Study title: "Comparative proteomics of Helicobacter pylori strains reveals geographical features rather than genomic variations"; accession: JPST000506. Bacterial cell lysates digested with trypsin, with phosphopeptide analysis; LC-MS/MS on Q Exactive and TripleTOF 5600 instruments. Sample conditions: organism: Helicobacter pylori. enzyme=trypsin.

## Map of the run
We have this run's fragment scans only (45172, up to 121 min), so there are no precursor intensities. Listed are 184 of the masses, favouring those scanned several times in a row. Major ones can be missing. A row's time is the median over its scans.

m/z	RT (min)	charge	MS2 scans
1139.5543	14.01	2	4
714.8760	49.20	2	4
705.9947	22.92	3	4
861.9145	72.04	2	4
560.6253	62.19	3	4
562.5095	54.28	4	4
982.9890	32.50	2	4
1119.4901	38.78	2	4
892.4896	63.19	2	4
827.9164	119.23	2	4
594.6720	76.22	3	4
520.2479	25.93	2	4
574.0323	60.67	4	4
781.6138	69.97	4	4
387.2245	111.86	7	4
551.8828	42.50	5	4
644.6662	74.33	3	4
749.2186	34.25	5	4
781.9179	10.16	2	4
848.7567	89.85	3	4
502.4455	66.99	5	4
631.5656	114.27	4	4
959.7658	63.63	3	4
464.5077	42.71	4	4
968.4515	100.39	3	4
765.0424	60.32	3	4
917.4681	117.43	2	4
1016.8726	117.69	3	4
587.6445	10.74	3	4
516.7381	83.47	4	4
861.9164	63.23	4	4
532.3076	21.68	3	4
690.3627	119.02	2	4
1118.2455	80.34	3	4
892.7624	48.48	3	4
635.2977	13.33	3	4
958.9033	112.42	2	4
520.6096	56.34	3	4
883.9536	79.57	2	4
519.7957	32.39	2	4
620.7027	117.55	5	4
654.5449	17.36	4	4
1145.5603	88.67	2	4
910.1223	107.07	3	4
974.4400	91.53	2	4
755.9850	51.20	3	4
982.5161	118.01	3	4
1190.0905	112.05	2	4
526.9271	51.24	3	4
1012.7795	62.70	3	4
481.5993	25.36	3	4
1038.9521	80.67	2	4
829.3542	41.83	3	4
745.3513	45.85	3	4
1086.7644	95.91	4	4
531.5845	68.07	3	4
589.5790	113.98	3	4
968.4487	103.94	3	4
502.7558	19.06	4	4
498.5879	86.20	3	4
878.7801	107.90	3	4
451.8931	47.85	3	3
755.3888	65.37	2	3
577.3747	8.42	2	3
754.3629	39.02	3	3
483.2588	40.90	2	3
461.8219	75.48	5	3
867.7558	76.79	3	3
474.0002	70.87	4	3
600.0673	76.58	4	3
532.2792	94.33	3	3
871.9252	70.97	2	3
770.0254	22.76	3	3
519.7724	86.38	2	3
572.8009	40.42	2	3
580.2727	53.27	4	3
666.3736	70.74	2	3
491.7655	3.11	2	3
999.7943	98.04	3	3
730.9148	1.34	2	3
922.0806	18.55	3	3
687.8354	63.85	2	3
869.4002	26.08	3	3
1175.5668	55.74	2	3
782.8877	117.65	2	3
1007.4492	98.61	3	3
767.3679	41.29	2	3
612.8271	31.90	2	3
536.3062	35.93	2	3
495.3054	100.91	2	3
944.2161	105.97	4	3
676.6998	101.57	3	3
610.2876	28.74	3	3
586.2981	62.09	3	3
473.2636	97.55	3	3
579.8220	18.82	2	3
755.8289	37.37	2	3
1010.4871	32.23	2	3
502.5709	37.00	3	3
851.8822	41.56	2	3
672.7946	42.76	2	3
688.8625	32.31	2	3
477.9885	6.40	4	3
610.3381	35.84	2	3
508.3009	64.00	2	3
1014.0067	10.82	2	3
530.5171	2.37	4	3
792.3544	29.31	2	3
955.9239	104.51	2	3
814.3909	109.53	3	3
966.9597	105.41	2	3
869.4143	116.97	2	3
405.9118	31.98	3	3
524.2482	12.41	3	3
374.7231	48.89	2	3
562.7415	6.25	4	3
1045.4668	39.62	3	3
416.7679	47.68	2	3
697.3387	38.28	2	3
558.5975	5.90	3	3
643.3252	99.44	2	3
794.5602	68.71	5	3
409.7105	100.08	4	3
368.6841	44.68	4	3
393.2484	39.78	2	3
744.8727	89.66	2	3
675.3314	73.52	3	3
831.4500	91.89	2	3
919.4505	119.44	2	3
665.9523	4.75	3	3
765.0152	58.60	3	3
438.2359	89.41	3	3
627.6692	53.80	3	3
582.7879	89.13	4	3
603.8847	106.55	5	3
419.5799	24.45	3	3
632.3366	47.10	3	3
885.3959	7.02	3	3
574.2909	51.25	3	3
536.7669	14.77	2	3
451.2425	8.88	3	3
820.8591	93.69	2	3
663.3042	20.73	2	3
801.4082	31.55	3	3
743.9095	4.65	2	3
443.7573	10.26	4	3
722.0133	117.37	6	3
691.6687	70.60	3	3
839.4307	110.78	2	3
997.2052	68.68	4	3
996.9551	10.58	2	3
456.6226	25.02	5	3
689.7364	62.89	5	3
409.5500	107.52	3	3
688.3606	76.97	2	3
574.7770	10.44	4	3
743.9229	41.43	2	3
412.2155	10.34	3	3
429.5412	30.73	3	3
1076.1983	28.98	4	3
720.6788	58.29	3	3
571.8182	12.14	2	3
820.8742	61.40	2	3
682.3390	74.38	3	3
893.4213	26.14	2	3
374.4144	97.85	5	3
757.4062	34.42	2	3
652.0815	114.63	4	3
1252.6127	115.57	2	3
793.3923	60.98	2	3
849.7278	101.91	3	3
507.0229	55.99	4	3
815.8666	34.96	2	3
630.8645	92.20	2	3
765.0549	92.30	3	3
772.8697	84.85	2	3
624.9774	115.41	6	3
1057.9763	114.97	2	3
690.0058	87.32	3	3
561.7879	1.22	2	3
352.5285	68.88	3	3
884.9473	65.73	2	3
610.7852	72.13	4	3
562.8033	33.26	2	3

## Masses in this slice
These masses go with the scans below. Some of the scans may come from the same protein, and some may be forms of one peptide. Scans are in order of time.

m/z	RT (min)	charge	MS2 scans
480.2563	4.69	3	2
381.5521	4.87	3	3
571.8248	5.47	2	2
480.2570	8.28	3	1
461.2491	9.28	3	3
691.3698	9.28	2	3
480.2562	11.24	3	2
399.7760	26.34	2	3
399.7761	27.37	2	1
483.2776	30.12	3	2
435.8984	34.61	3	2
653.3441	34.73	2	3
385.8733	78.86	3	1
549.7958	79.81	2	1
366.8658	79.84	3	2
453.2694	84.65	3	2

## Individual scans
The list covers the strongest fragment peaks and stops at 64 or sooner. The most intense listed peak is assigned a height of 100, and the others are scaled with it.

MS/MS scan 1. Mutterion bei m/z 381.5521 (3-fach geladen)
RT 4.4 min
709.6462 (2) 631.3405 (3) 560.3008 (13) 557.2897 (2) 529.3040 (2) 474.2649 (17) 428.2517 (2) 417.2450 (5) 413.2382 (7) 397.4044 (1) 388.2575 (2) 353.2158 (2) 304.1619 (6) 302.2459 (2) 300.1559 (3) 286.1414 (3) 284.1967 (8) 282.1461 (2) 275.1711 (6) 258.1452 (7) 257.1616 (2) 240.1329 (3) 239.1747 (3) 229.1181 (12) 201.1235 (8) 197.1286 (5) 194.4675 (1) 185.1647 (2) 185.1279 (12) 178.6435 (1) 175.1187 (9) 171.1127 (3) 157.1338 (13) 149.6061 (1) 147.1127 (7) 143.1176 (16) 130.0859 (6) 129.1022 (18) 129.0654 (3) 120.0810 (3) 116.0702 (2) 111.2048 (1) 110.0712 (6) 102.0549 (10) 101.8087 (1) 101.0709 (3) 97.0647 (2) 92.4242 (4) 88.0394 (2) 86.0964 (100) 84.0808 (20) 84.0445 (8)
Leading candidate: ALVEVAGDLQK
Match confidence: near certain
Alternative assignments: n/a
Source protein: Elongation factor Ts (tsf, P55975)
Fragment assignments:
y1 147.1127
y2 275.1711
y3 388.2575
y5 560.3008
y6 631.3405
b2 185.1279
b3 284.1967
b4 413.2382
y1-H2O 129.1022
y1-NH3 130.0859
y2-H2O 257.1616
y2-NH3 258.1452
a2 157.1338
int AG 129.0654
int VA-CO 143.1176
int VA 171.1127
int VE-CO 201.1235
int VE 229.1181
int EVA-H2O 282.1461
int GDL 286.1414
int EVA 300.1559
imm. E-H2O 84.0445
imm. K-NH3 84.0808
imm. L/I 86.0964
imm. D 88.0394
imm. Q 101.0709
imm. E 102.0549

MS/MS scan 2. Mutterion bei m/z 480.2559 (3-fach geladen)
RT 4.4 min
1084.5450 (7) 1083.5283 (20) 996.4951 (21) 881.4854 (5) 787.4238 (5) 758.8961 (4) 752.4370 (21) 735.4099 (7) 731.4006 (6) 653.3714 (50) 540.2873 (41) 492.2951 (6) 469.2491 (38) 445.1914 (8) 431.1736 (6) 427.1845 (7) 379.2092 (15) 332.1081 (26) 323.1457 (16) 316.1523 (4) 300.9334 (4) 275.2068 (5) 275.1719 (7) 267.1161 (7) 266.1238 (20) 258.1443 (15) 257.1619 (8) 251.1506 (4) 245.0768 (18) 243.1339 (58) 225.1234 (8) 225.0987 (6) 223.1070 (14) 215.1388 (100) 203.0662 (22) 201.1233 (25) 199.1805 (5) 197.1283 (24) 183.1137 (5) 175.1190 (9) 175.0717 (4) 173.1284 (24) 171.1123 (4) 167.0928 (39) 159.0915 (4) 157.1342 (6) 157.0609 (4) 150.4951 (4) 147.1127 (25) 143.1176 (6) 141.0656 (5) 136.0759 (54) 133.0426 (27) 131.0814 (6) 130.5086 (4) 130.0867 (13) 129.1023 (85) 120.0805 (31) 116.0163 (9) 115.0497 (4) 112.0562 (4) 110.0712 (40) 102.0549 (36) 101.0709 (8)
Leading candidate: IELSDEVLAH(cam)QK
Match confidence: very likely
Alternative assignments: n/a
Source protein: Elongation factor Ts (tsf, P55975)
Fragment assignments:
y1 147.1127
y2 275.1719
y3 469.2491
y4 540.2873
y5 653.3714
y6 752.4370
y7 881.4854
y8 996.4951
y9 1083.5283
b2 243.1339
y1-H2O 129.1023
y1-NH3 130.0867
y2-H2O 257.1619
y2-NH3 258.1443
y6-NH3 735.4099
b2-H2O 225.1234
a2 215.1388
int LS-CO 173.1284
int SD-CO 175.0717
int LS-H2O 183.1137
int LS 201.1233
int SD 203.0662
int DE 245.0768
int AH(cam) 266.1238
int LSD 316.1523
int H(cam)Q 323.1457
int SDE 332.1081
int LAH(cam) 379.2092
int SDEV 431.1736
int ELSD 445.1914
imm. Q 101.0709
imm. E 102.0549
imm. H 110.0712

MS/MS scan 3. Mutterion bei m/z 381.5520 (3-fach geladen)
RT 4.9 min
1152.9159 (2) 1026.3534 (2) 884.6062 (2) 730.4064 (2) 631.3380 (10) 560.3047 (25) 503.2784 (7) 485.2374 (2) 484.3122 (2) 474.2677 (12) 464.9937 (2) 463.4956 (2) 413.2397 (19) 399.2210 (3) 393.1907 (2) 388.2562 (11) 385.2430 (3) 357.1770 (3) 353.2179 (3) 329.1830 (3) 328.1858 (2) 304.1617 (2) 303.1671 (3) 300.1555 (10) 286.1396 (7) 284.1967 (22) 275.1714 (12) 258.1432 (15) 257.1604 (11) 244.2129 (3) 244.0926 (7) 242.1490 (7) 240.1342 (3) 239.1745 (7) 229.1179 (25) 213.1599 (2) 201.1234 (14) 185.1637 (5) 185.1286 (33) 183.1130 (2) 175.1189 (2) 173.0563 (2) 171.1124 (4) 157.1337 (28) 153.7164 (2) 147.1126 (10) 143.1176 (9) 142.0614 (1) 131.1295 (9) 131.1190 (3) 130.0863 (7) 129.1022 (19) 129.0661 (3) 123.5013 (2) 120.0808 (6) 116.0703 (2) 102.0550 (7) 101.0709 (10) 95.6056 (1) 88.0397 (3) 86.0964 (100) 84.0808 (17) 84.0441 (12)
Same precursor as scan 1. Shared peaks include scan 1's b2, b3, b4, y1, y2, y3, y5 and y6.
Leading candidate: ALVEVAGDLQK
Match confidence: near certain
Alternative assignments: n/a
Source protein: Elongation factor Ts (tsf, P55975)
Fragment assignments:
y1 147.1126
y2 275.1714
y3 388.2562
y4 503.2784
y5 560.3047
y6 631.3380
y7 730.4064
b2 185.1286
b3 284.1967
b4 413.2397
y1-H2O 129.1022
y1-NH3 130.0863
y2-H2O 257.1604
y2-NH3 258.1432
a2 157.1337
a4 385.2430
int AG 129.0661
int VA-CO 143.1176
int VA 171.1124
int GD 173.0563
int LV-CO 185.1637
int VE-CO 201.1234
int LV 213.1599
int VE 229.1179
int LQ 242.1490
int AGD 244.0926
int GDL 286.1396
int EVA 300.1555
int VEV 328.1858
int DLQ 357.1770
int VEVA 399.2210
imm. E-H2O 84.0441
imm. K-NH3 84.0808
imm. L/I 86.0964
imm. D 88.0397
imm. Q 101.0709
imm. E 102.0550

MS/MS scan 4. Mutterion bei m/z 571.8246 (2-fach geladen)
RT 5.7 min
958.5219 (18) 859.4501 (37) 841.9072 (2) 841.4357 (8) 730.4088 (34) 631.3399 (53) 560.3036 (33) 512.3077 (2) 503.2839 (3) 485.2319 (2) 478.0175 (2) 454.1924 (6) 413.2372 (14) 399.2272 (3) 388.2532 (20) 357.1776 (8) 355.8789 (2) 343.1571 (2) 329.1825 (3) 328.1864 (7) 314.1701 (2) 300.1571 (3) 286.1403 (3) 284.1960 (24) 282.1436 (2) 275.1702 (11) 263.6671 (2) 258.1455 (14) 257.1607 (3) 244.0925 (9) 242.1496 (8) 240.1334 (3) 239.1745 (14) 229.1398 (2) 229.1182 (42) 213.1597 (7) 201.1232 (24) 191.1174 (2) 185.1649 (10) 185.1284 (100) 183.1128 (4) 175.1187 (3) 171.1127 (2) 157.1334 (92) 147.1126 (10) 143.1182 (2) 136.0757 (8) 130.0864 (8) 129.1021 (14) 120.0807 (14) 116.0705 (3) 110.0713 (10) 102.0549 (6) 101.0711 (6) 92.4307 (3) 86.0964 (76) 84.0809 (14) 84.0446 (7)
Same neutral mass as scan 1, in a different charge state. Shared peaks include scan 1's b2, b3, b4, y1, y2, y3, y5 and y6.
Leading candidate: ALVEVAGDLQK
Match confidence: near certain
Alternative assignments: n/a
Source protein: Elongation factor Ts (tsf, P55975)
Fragment assignments:
y1 147.1126
y2 275.1702
y3 388.2532
y4 503.2839
y5 560.3036
y6 631.3399
y7 730.4088
y8 859.4501
y9 958.5219
b2 185.1284
b3 284.1960
b4 413.2372
b5 512.3077
y1-H2O 129.1021
y1-NH3 130.0864
y2-H2O 257.1607
y2-NH3 258.1455
y8-H2O 841.4357
a2 157.1334
int VA-CO 143.1182
int VA 171.1127
int LV-CO 185.1649
int VE-CO 201.1232
int LV 213.1597
int VE 229.1182
int LQ 242.1496
int AGD 244.0925
int EVA-H2O 282.1436
int GDL 286.1403
int EVA 300.1571
int VEV 328.1864
int DLQ 357.1776
imm. E-H2O 84.0446
imm. K-NH3 84.0809
imm. L/I 86.0964
imm. Q 101.0711
imm. E 102.0549

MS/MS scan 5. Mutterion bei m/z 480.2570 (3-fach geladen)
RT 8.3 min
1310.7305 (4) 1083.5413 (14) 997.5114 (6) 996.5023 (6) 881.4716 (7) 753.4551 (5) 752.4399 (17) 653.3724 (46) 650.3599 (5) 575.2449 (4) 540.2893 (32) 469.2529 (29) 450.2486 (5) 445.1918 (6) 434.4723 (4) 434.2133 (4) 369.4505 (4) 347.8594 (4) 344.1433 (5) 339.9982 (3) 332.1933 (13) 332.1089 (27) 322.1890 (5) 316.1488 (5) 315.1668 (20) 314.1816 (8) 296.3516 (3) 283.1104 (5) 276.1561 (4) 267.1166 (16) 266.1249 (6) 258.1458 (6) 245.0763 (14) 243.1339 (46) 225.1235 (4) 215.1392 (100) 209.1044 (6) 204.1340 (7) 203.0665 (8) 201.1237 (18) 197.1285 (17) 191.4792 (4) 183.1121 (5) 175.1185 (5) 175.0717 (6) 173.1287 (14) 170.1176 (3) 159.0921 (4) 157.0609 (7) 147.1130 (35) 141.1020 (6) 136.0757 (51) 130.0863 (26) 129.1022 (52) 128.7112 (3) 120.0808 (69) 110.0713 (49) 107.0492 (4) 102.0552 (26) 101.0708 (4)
Leading candidate: unassigned

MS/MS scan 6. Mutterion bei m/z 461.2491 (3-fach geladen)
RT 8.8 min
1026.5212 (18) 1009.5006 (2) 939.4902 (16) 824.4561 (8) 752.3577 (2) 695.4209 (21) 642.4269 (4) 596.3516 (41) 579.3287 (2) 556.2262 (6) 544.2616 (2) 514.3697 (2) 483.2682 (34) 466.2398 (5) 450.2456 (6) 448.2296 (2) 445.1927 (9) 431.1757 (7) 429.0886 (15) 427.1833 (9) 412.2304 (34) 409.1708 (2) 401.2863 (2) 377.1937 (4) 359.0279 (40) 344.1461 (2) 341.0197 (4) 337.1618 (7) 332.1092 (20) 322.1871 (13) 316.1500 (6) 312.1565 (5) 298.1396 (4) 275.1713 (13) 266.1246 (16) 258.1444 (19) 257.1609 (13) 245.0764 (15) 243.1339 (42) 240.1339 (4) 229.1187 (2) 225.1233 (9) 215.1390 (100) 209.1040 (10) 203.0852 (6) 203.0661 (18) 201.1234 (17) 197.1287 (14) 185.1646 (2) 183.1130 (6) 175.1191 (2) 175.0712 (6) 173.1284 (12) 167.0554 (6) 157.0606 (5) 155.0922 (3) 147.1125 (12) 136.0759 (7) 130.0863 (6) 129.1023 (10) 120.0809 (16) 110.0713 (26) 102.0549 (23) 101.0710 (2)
Compared with scan 2, the neutral mass is about 57.02 Da lighter. Recurring here: scan 2's b2, y1 and y2. Shifted by that mass: scan 2's y3 to 412.2304, y4 to 483.2682, y5 to 596.3516, y6 to 695.4209, y7 to 824.4561.
Leading candidate: IELSDEVLAHQK
Match confidence: near certain
Alternative assignments: n/a
Source protein: Elongation factor Ts (tsf, P55975)
Fragment assignments:
y1 147.1125
y2 275.1713
y3 412.2304
y4 483.2682
y5 596.3516
y6 695.4209
y7 824.4561
y8 939.4902
y9 1026.5212
b2 243.1339
y1-H2O 129.1023
y1-NH3 130.0863
y2-H2O 257.1609
y2-NH3 258.1444
y4-NH3 466.2398
y5-NH3 579.3287
y9-NH3 1009.5006
b2-H2O 225.1233
a2 215.1390
int LS-CO 173.1284
int SD-CO 175.0712
int LS-H2O 183.1130
int LS 201.1234
int SD 203.0661
int AH 209.1040
int EV 229.1187
int DE 245.0764
int HQ 266.1246
int LSD-H2O 298.1396
int LSD 316.1500
int LAH 322.1871
int SDE 332.1092
int AHQ 337.1618
int DEV 344.1461
int SDEV 431.1757
int ELSD 445.1927
int LAHQ 450.2456
imm. Q 101.0710
imm. E 102.0549
imm. H 110.0713

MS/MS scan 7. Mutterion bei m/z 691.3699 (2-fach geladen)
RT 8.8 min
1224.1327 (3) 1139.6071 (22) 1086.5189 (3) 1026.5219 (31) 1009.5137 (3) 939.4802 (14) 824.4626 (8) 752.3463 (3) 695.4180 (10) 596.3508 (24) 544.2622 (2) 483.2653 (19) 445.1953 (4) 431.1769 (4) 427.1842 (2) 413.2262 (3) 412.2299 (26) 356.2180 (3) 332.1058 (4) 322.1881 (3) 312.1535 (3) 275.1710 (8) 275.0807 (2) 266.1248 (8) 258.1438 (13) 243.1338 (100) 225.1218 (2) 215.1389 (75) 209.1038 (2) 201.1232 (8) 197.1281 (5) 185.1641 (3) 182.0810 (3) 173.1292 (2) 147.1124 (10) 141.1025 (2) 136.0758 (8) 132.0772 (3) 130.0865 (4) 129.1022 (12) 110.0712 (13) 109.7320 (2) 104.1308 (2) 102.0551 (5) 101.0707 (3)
Same neutral mass as scan 6, at another charge and at about the same time. Shared peaks include scan 6's y2, y3, y4, y5, y6, y7, y8 and y9.
Leading candidate: IELSDEVLAHQK
Match confidence: near certain
Alternative assignments: n/a
Source protein: Elongation factor Ts (tsf, P55975)
Fragment assignments:
y1 147.1124
y2 275.1710
y3 412.2299
y4 483.2653
y5 596.3508
y6 695.4180
y7 824.4626
y8 939.4802
y9 1026.5219
y10 1139.6071
b2 243.1338
b3 356.2180
y1-H2O 129.1022
y1-NH3 130.0865
y2-NH3 258.1438
b2-H2O 225.1218
a2 215.1389
int LS-CO 173.1292
int LS 201.1232
int AH 209.1038
int HQ 266.1248
int LAH 322.1881
int SDE 332.1058
int SDEV 431.1769
int ELSD 445.1953
imm. Q 101.0707
imm. E 102.0551
imm. H 110.0712

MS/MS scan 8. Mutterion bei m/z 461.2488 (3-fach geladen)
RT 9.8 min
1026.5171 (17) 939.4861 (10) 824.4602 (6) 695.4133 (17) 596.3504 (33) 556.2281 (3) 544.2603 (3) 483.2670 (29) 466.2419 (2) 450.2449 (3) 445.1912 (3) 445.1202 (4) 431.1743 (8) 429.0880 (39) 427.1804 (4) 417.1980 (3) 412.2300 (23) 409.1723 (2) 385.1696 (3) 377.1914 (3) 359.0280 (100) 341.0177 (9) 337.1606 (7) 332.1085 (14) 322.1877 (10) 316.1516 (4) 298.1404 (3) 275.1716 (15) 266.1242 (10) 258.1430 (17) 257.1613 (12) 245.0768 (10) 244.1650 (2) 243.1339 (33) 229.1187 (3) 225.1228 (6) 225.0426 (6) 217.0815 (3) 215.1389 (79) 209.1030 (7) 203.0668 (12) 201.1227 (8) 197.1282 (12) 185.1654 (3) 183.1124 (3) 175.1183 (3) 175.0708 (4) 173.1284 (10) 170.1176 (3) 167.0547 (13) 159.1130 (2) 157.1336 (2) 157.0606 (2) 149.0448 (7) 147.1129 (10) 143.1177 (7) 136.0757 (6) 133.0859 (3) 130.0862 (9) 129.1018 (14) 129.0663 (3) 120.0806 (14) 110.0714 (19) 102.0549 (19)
The same neutral mass as scan 7, in a different charge state. Shared peaks include scan 7's y2, y3, y4, y5, y6, y7, y8 and y9.
Leading candidate: IELSDEVLAHQK
Match confidence: near certain
Alternative assignments: n/a
Source protein: Elongation factor Ts (tsf, P55975)
Fragment assignments:
y1 147.1129
y2 275.1716
y3 412.2300
y4 483.2670
y5 596.3504
y6 695.4133
y7 824.4602
y8 939.4861
y9 1026.5171
b2 243.1339
y1-H2O 129.1018
y1-NH3 130.0862
y2-H2O 257.1613
y2-NH3 258.1430
y4-NH3 466.2419
b2-H2O 225.1228
a2 215.1389
int LS-CO 173.1284
int SD-CO 175.0708
int LS-H2O 183.1124
int LS 201.1227
int SD 203.0668
int AH 209.1030
int DE-CO 217.0815
int EV 229.1187
int DE 245.0768
int HQ 266.1242
int LSD-H2O 298.1404
int LSD 316.1516
int LAH 322.1877
int SDE 332.1085
int AHQ 337.1606
int SDEV 431.1743
int ELSD 445.1912
int LAHQ 450.2449
imm. E 102.0549
imm. H 110.0714

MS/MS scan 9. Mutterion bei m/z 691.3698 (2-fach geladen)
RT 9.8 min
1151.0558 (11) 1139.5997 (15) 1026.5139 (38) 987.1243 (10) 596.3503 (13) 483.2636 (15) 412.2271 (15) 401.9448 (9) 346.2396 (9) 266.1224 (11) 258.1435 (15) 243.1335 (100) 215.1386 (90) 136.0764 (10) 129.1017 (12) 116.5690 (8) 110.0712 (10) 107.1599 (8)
Same precursor as scan 7. Recurring here: scan 7's b2, y3, y4, y5, y9 and y10.
Leading candidate: IELSDEVLAHQK
Match confidence: very likely
Alternative assignments: n/a
Source protein: Elongation factor Ts (tsf, P55975)
Fragment assignments:
y3 412.2271
y4 483.2636
y5 596.3503
y9 1026.5139
y10 1139.5997
b2 243.1335
y1-H2O 129.1017
y2-NH3 258.1435
a2 215.1386
int HQ 266.1224
imm. H 110.0712

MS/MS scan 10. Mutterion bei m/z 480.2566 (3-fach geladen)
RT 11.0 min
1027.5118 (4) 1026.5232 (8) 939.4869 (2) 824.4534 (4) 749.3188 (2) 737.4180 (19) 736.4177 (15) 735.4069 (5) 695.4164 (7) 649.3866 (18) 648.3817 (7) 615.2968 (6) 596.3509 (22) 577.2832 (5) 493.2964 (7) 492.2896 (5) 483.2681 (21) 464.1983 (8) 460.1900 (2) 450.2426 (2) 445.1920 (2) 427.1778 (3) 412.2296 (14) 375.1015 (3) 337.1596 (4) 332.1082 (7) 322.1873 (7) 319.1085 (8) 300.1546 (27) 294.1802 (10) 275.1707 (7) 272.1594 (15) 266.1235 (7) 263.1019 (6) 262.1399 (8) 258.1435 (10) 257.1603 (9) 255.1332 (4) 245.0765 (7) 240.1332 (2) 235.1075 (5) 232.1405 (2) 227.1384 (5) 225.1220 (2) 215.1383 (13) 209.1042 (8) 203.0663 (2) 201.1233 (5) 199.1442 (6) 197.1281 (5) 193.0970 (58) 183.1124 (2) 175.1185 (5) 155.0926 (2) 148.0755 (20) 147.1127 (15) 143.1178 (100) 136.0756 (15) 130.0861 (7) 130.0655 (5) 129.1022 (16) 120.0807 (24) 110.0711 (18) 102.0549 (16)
Against scan 6, the neutral mass is about 57.02 Da heavier. Shared peaks include that scan's y2, y3, y4, y5, y6, y7, y8 and y9. Moved by the same mass: that scan's b2 to 300.1546.
Leading candidate: (cam)-IELSDEVLAHQK
Match confidence: likely
Alternative assignments: IE(cam)LSDEVLAHQK [long shot]
Source protein: Elongation factor Ts (tsf, P55975), if the peptide is right
Fragment assignments, assuming the first:
y1 147.1127
y2 275.1707
y3 412.2296
y4 483.2681
y5 596.3509
y6 695.4164
y7 824.4534
y8 939.4869
y9 1026.5232
b2 300.1546
b5 615.2968
y1-H2O 129.1022
y1-NH3 130.0861
y2-H2O 257.1603
y2-NH3 258.1435
a1 143.1178
a2 272.1594
int LS-H2O 183.1124
int LS 201.1233
int SD 203.0663
int AH 209.1042
int DE 245.0765
int HQ 266.1235
int LAH 322.1873
int SDE 332.1082
int AHQ 337.1596
int ELSD 445.1920
int LAHQ 450.2426
imm. E 102.0549
imm. H 110.0711

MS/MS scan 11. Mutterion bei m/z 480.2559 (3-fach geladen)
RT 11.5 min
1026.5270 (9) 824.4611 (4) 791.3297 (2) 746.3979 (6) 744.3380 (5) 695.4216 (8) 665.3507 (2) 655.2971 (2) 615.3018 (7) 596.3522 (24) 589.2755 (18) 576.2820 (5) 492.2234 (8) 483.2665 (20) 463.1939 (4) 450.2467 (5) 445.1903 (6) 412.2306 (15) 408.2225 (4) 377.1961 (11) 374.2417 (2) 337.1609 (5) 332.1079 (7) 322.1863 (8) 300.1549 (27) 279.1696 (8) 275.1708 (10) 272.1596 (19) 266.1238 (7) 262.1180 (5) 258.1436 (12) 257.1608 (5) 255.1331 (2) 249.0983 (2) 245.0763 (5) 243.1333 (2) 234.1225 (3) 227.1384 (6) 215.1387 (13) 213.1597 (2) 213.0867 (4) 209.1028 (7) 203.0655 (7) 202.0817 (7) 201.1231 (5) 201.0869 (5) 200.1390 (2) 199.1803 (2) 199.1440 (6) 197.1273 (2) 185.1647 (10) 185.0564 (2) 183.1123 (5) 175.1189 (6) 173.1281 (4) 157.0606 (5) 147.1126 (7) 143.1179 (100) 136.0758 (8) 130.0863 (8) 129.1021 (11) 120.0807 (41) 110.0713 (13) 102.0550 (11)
Compared with scan 6, this peptide measures about 57.02 Da heavier. Recurring here: that scan's y1, y2, y3, y4, y5, y6, y7 and y9. Shifted by that mass: that scan's b2 to 300.1549.
Leading candidate: (cam)-IELSDEVLAHQK
Match confidence: likely
Alternative assignments: IE(cam)LSDEVLAHQK [long shot]
Source protein: Elongation factor Ts (tsf, P55975), if the peptide is right
Fragment assignments, assuming the first:
y1 147.1126
y2 275.1708
y3 412.2306
y4 483.2665
y5 596.3522
y6 695.4216
y7 824.4611
y9 1026.5270
b2 300.1549
b5 615.3018
b6 744.3380
y1-H2O 129.1021
y1-NH3 130.0863
y2-H2O 257.1608
y2-NH3 258.1436
a1 143.1179
a2 272.1596
int LS-CO 173.1281
int LS-H2O 183.1123
int SD-H2O 185.0564
int VL-CO 185.1647
int LS 201.1231
int SD 203.0655
int AH 209.1028
int VL 213.1597
int EL-CO 215.1387
int EL 243.1333
int DE 245.0763
int HQ 266.1238
int LAH 322.1863
int SDE 332.1079
int AHQ 337.1609
int ELSD 445.1903
int LAHQ 450.2467
imm. E 102.0550
imm. H 110.0713

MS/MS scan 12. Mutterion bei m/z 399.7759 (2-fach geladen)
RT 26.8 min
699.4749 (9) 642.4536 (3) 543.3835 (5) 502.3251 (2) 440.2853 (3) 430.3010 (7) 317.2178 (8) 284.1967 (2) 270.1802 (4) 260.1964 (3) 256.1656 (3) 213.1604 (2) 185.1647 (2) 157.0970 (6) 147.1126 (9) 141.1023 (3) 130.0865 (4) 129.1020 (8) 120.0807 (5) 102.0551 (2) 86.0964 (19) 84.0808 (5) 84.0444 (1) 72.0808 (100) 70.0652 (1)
Leading candidate: VGVLIGIK
Match confidence: near certain
Alternative assignments: n/a
Source protein: Elongation factor Ts (tsf, P55975)
Fragment assignments:
y1 147.1126
y2 260.1964
y3 317.2178
y4 430.3010
y5 543.3835
y6 642.4536
y7 699.4749
b2 157.0970
b3 256.1656
y1-NH3 130.0865
a2 129.1020
int VL-CO 185.1647
int VL 213.1604
int GVL 270.1802
int LIG 284.1967
imm. V 72.0808
imm. K-NH3 84.0808
imm. L/I 86.0964

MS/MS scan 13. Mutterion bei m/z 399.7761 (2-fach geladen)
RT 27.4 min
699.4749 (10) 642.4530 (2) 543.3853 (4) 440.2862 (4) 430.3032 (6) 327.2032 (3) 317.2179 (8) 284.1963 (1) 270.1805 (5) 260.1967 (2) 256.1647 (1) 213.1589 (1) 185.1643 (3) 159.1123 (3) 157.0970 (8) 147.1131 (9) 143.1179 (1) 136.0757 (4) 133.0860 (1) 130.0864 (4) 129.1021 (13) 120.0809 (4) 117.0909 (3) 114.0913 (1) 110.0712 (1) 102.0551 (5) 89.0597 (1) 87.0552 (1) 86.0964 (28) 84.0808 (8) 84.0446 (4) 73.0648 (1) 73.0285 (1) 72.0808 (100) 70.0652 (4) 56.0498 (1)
Same precursor as scan 12. Shared peaks include scan 12's b3, y1, y2, y3, y4, y5, y6 and y7.
Leading candidate: VGVLIGIK
Match confidence: near certain
Alternative assignments: n/a
Source protein: Elongation factor Ts (tsf, P55975)
Fragment assignments:
y1 147.1131
y2 260.1967
y3 317.2179
y4 430.3032
y5 543.3853
y6 642.4530
y7 699.4749
b2 157.0970
b3 256.1647
y1-NH3 130.0864
a2 129.1021
int VL-CO 185.1643
int VL 213.1589
int GVL 270.1805
int LIG 284.1963
imm. V 72.0808
imm. K-NH3 84.0808
imm. L/I 86.0964

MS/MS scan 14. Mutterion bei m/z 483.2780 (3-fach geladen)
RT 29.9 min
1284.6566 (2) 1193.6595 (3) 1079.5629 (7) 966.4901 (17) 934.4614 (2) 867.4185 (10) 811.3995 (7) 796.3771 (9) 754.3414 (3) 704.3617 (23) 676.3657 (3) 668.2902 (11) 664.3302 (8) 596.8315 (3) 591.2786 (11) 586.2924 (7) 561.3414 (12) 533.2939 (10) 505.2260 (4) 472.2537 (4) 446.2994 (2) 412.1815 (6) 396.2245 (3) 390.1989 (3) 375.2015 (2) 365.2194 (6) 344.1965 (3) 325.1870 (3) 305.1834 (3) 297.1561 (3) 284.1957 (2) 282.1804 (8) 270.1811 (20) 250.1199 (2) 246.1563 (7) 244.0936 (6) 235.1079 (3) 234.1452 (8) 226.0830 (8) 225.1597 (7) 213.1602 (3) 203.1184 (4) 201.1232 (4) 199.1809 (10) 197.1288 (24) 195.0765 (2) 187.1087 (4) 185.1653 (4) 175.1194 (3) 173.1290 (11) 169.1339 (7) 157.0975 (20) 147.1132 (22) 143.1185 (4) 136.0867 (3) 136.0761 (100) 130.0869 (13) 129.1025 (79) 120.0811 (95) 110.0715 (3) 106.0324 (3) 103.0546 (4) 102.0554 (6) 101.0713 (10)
Compared with scan 13, the neutral mass is about 649.27 Da heavier. Shared peaks include that scan's b2 and y1. Moved by the same mass: that scan's y3 to 966.4901 (y8 here).
Leading candidate: VGVLIGIKYDNEK
Match confidence: near certain
Alternative assignments: n/a
Source protein: Elongation factor Ts (tsf, P55975)
Fragment assignments:
y1 147.1132
y3 390.1989
y4 505.2260
y5 668.2902
y6 796.3771
y8 966.4901
y10^2 596.8315
b2 157.0975
y1-NH3 130.0869
a2 129.1025
int VL-CO 185.1653
int VL 213.1602
int NE-H2O 226.0830
int NE 244.0936
int GVL 270.1811
int LIG 284.1957
imm. E 102.0554
imm. Y 136.0761

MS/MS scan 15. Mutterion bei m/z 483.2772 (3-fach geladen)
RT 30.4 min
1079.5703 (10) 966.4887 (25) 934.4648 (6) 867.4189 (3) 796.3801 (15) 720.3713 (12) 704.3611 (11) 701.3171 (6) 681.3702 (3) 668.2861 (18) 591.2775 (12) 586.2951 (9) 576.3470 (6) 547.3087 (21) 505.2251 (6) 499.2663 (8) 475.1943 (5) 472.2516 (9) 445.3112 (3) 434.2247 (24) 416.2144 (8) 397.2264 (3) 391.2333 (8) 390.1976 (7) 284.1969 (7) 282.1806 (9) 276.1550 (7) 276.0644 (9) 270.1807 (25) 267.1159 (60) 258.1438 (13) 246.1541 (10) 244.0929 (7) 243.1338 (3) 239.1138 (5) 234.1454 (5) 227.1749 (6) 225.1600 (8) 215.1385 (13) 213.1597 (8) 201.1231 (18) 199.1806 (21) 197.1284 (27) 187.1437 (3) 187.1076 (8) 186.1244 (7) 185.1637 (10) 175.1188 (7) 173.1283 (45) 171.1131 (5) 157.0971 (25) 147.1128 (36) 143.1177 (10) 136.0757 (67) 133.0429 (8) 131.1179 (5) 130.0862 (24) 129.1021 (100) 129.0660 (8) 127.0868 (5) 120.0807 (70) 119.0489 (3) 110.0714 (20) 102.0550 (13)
The same precursor as scan 14. Recurring here: scan 14's b2, y1, y3, y4, y5, y6 and y8.
Leading candidate: VGVLIGIKYDNEK
Match confidence: near certain
Alternative assignments: n/a
Source protein: Elongation factor Ts (tsf, P55975)
Fragment assignments:
y1 147.1128
y2 276.1550
y3 390.1976
y4 505.2251
y5 668.2861
y6 796.3801
y8 966.4887
y9 1079.5703
b2 157.0971
y1-NH3 130.0862
y2-H2O 258.1438
a2 129.1021
int GVL 270.1807
int LIG 284.1969
imm. E 102.0550
imm. Y 136.0757

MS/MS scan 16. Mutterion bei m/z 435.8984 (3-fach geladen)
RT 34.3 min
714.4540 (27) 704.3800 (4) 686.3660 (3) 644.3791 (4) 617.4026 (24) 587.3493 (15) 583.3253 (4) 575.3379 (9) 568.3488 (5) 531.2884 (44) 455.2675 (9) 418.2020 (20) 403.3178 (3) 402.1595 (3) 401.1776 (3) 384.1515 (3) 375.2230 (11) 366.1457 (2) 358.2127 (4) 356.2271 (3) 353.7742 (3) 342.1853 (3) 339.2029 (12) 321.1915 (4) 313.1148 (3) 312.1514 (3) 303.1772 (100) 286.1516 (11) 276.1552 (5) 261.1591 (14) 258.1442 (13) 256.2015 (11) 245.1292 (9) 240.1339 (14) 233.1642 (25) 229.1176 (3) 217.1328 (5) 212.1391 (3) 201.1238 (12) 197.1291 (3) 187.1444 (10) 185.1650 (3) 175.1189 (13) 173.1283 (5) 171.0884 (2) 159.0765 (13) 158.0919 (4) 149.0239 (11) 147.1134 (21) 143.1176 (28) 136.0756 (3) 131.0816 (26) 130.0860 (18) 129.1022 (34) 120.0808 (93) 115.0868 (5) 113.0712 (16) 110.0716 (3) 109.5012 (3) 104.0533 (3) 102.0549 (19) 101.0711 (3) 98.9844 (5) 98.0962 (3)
Leading candidate: FIADNTLIDQR
Match confidence: near certain
Alternative assignments: n/a
Source protein: Elongation factor Ts (tsf, P55975)
Fragment assignments:
y1 175.1189
y2 303.1772
y3 418.2020
y4 531.2884
b2 261.1591
y1-NH3 158.0919
y2-NH3 286.1516
y3-NH3 401.1776
a2 233.1642
int ID-CO 201.1238
int ID 229.1176
int ADNT 402.1595
imm. Q 101.0711
imm. F 120.0808
Probably co-isolated: QKVPFESLVEK [z=3] - y1 147.1134, y2 276.1552, b3 356.2271, y3 375.2230, y5 575.3379, y6 704.3800

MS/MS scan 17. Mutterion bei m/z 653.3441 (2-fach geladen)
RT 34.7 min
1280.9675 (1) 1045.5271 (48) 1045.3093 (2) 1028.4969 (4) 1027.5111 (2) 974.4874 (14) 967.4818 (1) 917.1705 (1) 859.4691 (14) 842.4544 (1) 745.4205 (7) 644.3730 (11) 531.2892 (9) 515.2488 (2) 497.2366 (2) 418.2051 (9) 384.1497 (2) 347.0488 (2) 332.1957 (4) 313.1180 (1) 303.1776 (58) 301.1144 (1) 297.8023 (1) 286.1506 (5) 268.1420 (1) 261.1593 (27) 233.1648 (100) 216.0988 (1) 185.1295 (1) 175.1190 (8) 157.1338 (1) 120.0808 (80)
Same neutral mass as scan 16, in a different charge state and at about the same time. The peaks in common include that scan's b2, y1, y2, y3 and y4.
Leading candidate: FIADNTLIDQR
Match confidence: near certain
Alternative assignments: n/a
Source protein: Elongation factor Ts (tsf, P55975)
Fragment assignments:
y1 175.1190
y2 303.1776
y3 418.2051
y4 531.2892
y5 644.3730
y6 745.4205
y7 859.4691
y8 974.4874
y9 1045.5271
b2 261.1593
b3 332.1957
y2-NH3 286.1506
y9-H2O 1027.5111
y9-NH3 1028.4969
a2 233.1648
int IA-CO 157.1338
int IA 185.1295
int NT 216.0988
int ADN 301.1144
imm. F 120.0808

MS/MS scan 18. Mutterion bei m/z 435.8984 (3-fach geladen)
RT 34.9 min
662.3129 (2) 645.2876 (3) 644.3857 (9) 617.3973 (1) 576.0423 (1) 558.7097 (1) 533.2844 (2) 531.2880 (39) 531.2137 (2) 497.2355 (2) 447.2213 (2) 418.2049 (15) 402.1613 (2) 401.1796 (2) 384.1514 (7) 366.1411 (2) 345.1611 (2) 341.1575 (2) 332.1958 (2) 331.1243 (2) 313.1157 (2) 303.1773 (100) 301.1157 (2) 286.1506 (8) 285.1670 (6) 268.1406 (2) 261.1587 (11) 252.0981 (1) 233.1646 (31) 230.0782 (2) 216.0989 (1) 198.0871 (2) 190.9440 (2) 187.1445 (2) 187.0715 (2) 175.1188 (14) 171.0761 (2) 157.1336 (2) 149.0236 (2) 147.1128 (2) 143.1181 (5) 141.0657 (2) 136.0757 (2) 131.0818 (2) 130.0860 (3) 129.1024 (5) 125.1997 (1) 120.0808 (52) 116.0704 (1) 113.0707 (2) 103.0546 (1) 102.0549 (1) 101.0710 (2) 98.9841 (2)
The same precursor as scan 16. Recurring here: scan 16's b2, y1, y2, y3 and y4.
Leading candidate: FIADNTLIDQR
Match confidence: near certain
Alternative assignments: n/a
Source protein: Elongation factor Ts (tsf, P55975)
Fragment assignments:
y1 175.1188
y2 303.1773
y3 418.2049
y4 531.2880
b2 261.1587
b3 332.1958
b4 447.2213
b6 662.3129
y2-H2O 285.1670
y2-NH3 286.1506
y3-NH3 401.1796
b6-NH3 645.2876
a2 233.1646
int AD 187.0715
int NT-H2O 198.0871
int NT 216.0989
int DN 230.0782
int ADN 301.1157
int DNT-H2O 313.1157
int DNT 331.1243
int ADNT 402.1613
imm. Q 101.0710
imm. F 120.0808

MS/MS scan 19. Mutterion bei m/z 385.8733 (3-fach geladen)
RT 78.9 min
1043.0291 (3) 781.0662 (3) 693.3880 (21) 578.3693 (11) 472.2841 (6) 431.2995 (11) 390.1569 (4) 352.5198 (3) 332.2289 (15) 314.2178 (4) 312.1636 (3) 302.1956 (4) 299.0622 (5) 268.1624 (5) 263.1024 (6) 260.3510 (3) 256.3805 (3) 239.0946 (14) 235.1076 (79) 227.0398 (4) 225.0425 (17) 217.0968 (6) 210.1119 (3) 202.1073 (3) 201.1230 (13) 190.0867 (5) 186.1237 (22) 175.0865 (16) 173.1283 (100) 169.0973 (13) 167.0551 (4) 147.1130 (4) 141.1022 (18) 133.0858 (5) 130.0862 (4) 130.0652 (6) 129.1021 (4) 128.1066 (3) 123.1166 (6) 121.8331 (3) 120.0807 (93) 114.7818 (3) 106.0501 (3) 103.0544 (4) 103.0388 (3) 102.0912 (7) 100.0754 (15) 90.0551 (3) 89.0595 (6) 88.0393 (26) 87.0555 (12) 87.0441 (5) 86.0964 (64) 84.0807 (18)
Leading candidate: DFSLDFVK(cam)K
Match confidence: likely
Alternative assignments: n/a
Source protein: Elongation factor Ts (tsf, P55975), if the peptide is right
Fragment assignments:
y1 147.1130
y2 332.2289
y3 431.2995
y4 578.3693
y5 693.3880
b2 263.1024
y1-H2O 129.1021
y1-NH3 130.0862
y2-H2O 314.2178
a1 88.0393
a2 235.1076
int SL-CO 173.1283
int SL 201.1230
imm. K-NH3 84.0807
imm. L/I 86.0964
imm. F 120.0807

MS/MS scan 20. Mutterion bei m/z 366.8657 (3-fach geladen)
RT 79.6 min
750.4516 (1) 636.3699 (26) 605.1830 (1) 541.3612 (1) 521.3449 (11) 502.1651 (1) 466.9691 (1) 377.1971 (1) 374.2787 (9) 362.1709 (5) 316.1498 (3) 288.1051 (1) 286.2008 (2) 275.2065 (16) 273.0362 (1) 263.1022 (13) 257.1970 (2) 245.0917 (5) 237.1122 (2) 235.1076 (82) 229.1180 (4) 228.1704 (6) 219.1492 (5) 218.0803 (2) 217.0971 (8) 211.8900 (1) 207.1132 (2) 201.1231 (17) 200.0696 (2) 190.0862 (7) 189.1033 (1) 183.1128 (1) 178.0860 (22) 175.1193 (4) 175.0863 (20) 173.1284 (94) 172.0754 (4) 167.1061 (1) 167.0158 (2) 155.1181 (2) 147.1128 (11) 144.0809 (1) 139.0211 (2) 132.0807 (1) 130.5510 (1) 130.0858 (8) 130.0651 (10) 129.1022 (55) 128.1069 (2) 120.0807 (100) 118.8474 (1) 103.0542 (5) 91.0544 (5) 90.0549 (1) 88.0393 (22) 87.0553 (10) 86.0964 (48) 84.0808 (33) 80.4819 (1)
Leading candidate: DFSLDFVKK
Match confidence: near certain
Alternative assignments: n/a
Source protein: Elongation factor Ts (tsf, P55975)
Fragment assignments:
y1 147.1128
y2 275.2065
y3 374.2787
y4 521.3449
y5 636.3699
b2 263.1022
y1-H2O 129.1022
y1-NH3 130.0858
y2-H2O 257.1970
b2-H2O 245.0917
a1 88.0393
a2 235.1076
int SL-CO 173.1284
int SL-H2O 183.1128
int SL 201.1231
int VK 228.1704
int LD 229.1180
int SLD 316.1498
int DFV 362.1709
imm. K-NH3 84.0808
imm. L/I 86.0964
imm. F 120.0807

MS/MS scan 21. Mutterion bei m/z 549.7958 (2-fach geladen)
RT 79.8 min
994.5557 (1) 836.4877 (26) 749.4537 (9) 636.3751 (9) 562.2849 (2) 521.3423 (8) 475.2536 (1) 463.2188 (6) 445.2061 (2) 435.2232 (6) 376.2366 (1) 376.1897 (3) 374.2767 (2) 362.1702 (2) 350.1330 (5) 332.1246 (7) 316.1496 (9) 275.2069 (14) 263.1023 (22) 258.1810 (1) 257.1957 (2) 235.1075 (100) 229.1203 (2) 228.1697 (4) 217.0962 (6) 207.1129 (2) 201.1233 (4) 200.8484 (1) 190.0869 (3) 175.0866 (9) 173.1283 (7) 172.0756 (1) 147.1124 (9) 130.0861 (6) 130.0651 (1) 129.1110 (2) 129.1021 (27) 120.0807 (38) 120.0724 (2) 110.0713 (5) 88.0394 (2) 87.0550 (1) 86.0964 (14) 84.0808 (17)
Same neutral mass as scan 20, at another charge and at about the same time. The peaks in common include that scan's b2, y1, y2, y3, y4 and y5.
Leading candidate: DFSLDFVKK
Match confidence: near certain
Alternative assignments: n/a
Source protein: Elongation factor Ts (tsf, P55975)
Fragment assignments:
y1 147.1124
y2 275.2069
y3 374.2767
y4 521.3423
y5 636.3751
y6 749.4537
y7 836.4877
b2 263.1023
b3 350.1330
b4 463.2188
y1-H2O 129.1021
y1-NH3 130.0861
y2-H2O 257.1957
y2-NH3 258.1810
b3-H2O 332.1246
b4-H2O 445.2061
a1 88.0394
a2 235.1075
a4 435.2232
int SL-CO 173.1283
int SL 201.1233
int VK 228.1697
int SLD 316.1496
int DFV 362.1702
int LDFV 475.2536
imm. K-NH3 84.0808
imm. L/I 86.0964
imm. F 120.0807

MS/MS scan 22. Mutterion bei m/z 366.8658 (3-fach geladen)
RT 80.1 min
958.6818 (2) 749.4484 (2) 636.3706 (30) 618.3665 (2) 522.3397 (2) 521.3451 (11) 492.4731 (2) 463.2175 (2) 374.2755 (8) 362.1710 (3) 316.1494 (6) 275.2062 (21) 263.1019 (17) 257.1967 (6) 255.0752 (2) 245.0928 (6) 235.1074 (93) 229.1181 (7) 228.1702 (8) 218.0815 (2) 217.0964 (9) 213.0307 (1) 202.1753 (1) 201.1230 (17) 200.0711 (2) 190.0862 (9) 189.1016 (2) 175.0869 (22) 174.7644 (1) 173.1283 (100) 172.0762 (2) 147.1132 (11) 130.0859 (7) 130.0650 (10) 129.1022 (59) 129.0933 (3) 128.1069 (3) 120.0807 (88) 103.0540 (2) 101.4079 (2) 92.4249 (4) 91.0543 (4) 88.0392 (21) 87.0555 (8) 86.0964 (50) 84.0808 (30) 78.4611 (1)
Same precursor as scan 20. Shared peaks include that scan's b2, y1, y2, y3, y4 and y5.
Leading candidate: DFSLDFVKK
Match confidence: near certain
Alternative assignments: n/a
Source protein: Elongation factor Ts (tsf, P55975)
Fragment assignments:
y1 147.1132
y2 275.2062
y3 374.2755
y4 521.3451
y5 636.3706
y6 749.4484
b2 263.1019
b4 463.2175
y1-H2O 129.1022
y1-NH3 130.0859
y2-H2O 257.1967
y5-H2O 618.3665
b2-H2O 245.0928
a1 88.0392
a2 235.1074
int SL-CO 173.1283
int SL 201.1230
int VK 228.1702
int LD 229.1181
int SLD 316.1494
int DFV 362.1710
imm. K-NH3 84.0808
imm. L/I 86.0964
imm. F 120.0807

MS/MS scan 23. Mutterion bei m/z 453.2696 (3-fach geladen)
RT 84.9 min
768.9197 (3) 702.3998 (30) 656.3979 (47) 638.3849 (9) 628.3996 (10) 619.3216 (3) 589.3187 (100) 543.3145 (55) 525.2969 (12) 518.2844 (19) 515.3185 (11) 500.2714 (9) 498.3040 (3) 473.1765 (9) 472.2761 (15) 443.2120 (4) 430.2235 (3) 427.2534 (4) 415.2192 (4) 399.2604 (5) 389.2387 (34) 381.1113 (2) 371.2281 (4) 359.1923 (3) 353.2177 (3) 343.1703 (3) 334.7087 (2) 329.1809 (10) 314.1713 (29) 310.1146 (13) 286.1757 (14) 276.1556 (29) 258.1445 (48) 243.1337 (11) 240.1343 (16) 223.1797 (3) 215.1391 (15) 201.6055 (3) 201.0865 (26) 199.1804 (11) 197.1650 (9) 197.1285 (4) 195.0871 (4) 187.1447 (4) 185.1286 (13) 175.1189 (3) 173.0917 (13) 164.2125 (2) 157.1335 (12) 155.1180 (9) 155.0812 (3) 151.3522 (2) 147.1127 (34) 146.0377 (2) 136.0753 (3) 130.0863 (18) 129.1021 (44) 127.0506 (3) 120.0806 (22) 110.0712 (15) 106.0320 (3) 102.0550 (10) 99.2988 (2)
Leading candidate: KETLALIAEIEK
Match confidence: near certain
Alternative assignments: n/a
Source protein: Elongation factor Ts (tsf, P55975)
Fragment assignments:
y1 147.1127
y2 276.1556
y3 389.2387
y4 518.2844
y5 589.3187
y6 702.3998
b2 258.1445
b3 359.1923
b4 472.2761
b5 543.3145
b6 656.3979
y1-H2O 129.1021
y1-NH3 130.0863
y3-H2O 371.2281
y4-H2O 500.2714
b2-H2O 240.1343
b6-H2O 638.3849
a5 515.3185
a6 628.3996
int LA-CO 157.1335
int AE-CO 173.0917
int LA 185.1286
int TL-CO 187.1447
int TL-H2O 197.1285
int AE 201.0865
int TL 215.1391
int EI 243.1337
int TLA 286.1757
int IAE 314.1713
int TLAL 399.2604
int ETLA 415.2192
int LIAE 427.2534
int AEIE 443.2120
imm. E 102.0550

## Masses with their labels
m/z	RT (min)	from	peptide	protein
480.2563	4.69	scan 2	IELSDEVLAH(cam)QK	tsf
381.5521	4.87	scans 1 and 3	ALVEVAGDLQK	tsf
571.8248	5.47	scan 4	ALVEVAGDLQK	tsf
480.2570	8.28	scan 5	unknown	-
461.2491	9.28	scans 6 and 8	IELSDEVLAHQK	tsf
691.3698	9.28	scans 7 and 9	IELSDEVLAHQK	tsf
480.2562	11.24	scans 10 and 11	(cam)-IELSDEVLAHQK (uncertain)	tsf, if the peptide is right
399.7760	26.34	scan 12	VGVLIGIK	tsf
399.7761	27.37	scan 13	VGVLIGIK	tsf
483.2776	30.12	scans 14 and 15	VGVLIGIKYDNEK	tsf
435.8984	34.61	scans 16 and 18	FIADNTLIDQR	tsf
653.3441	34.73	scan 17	FIADNTLIDQR	tsf
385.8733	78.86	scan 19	DFSLDFVK(cam)K (uncertain)	tsf, if the peptide is right
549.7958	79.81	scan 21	DFSLDFVKK	tsf
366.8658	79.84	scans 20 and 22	DFSLDFVKK	tsf
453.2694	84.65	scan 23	KETLALIAEIEK	tsf

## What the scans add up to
- Scans 1, 2, 3, 4, 6, 7, 8, 9, 12, 13, 14, 15, 16, 17, 18, 20, 21, 22 and 23: 7 peptides of Elongation factor Ts (tsf, P55975). These scans cover residues 26-36, 164-176, 204-223, 245-256 and 284-294 of its 355 residues. Scans 10, 11 and 19 may belong here too.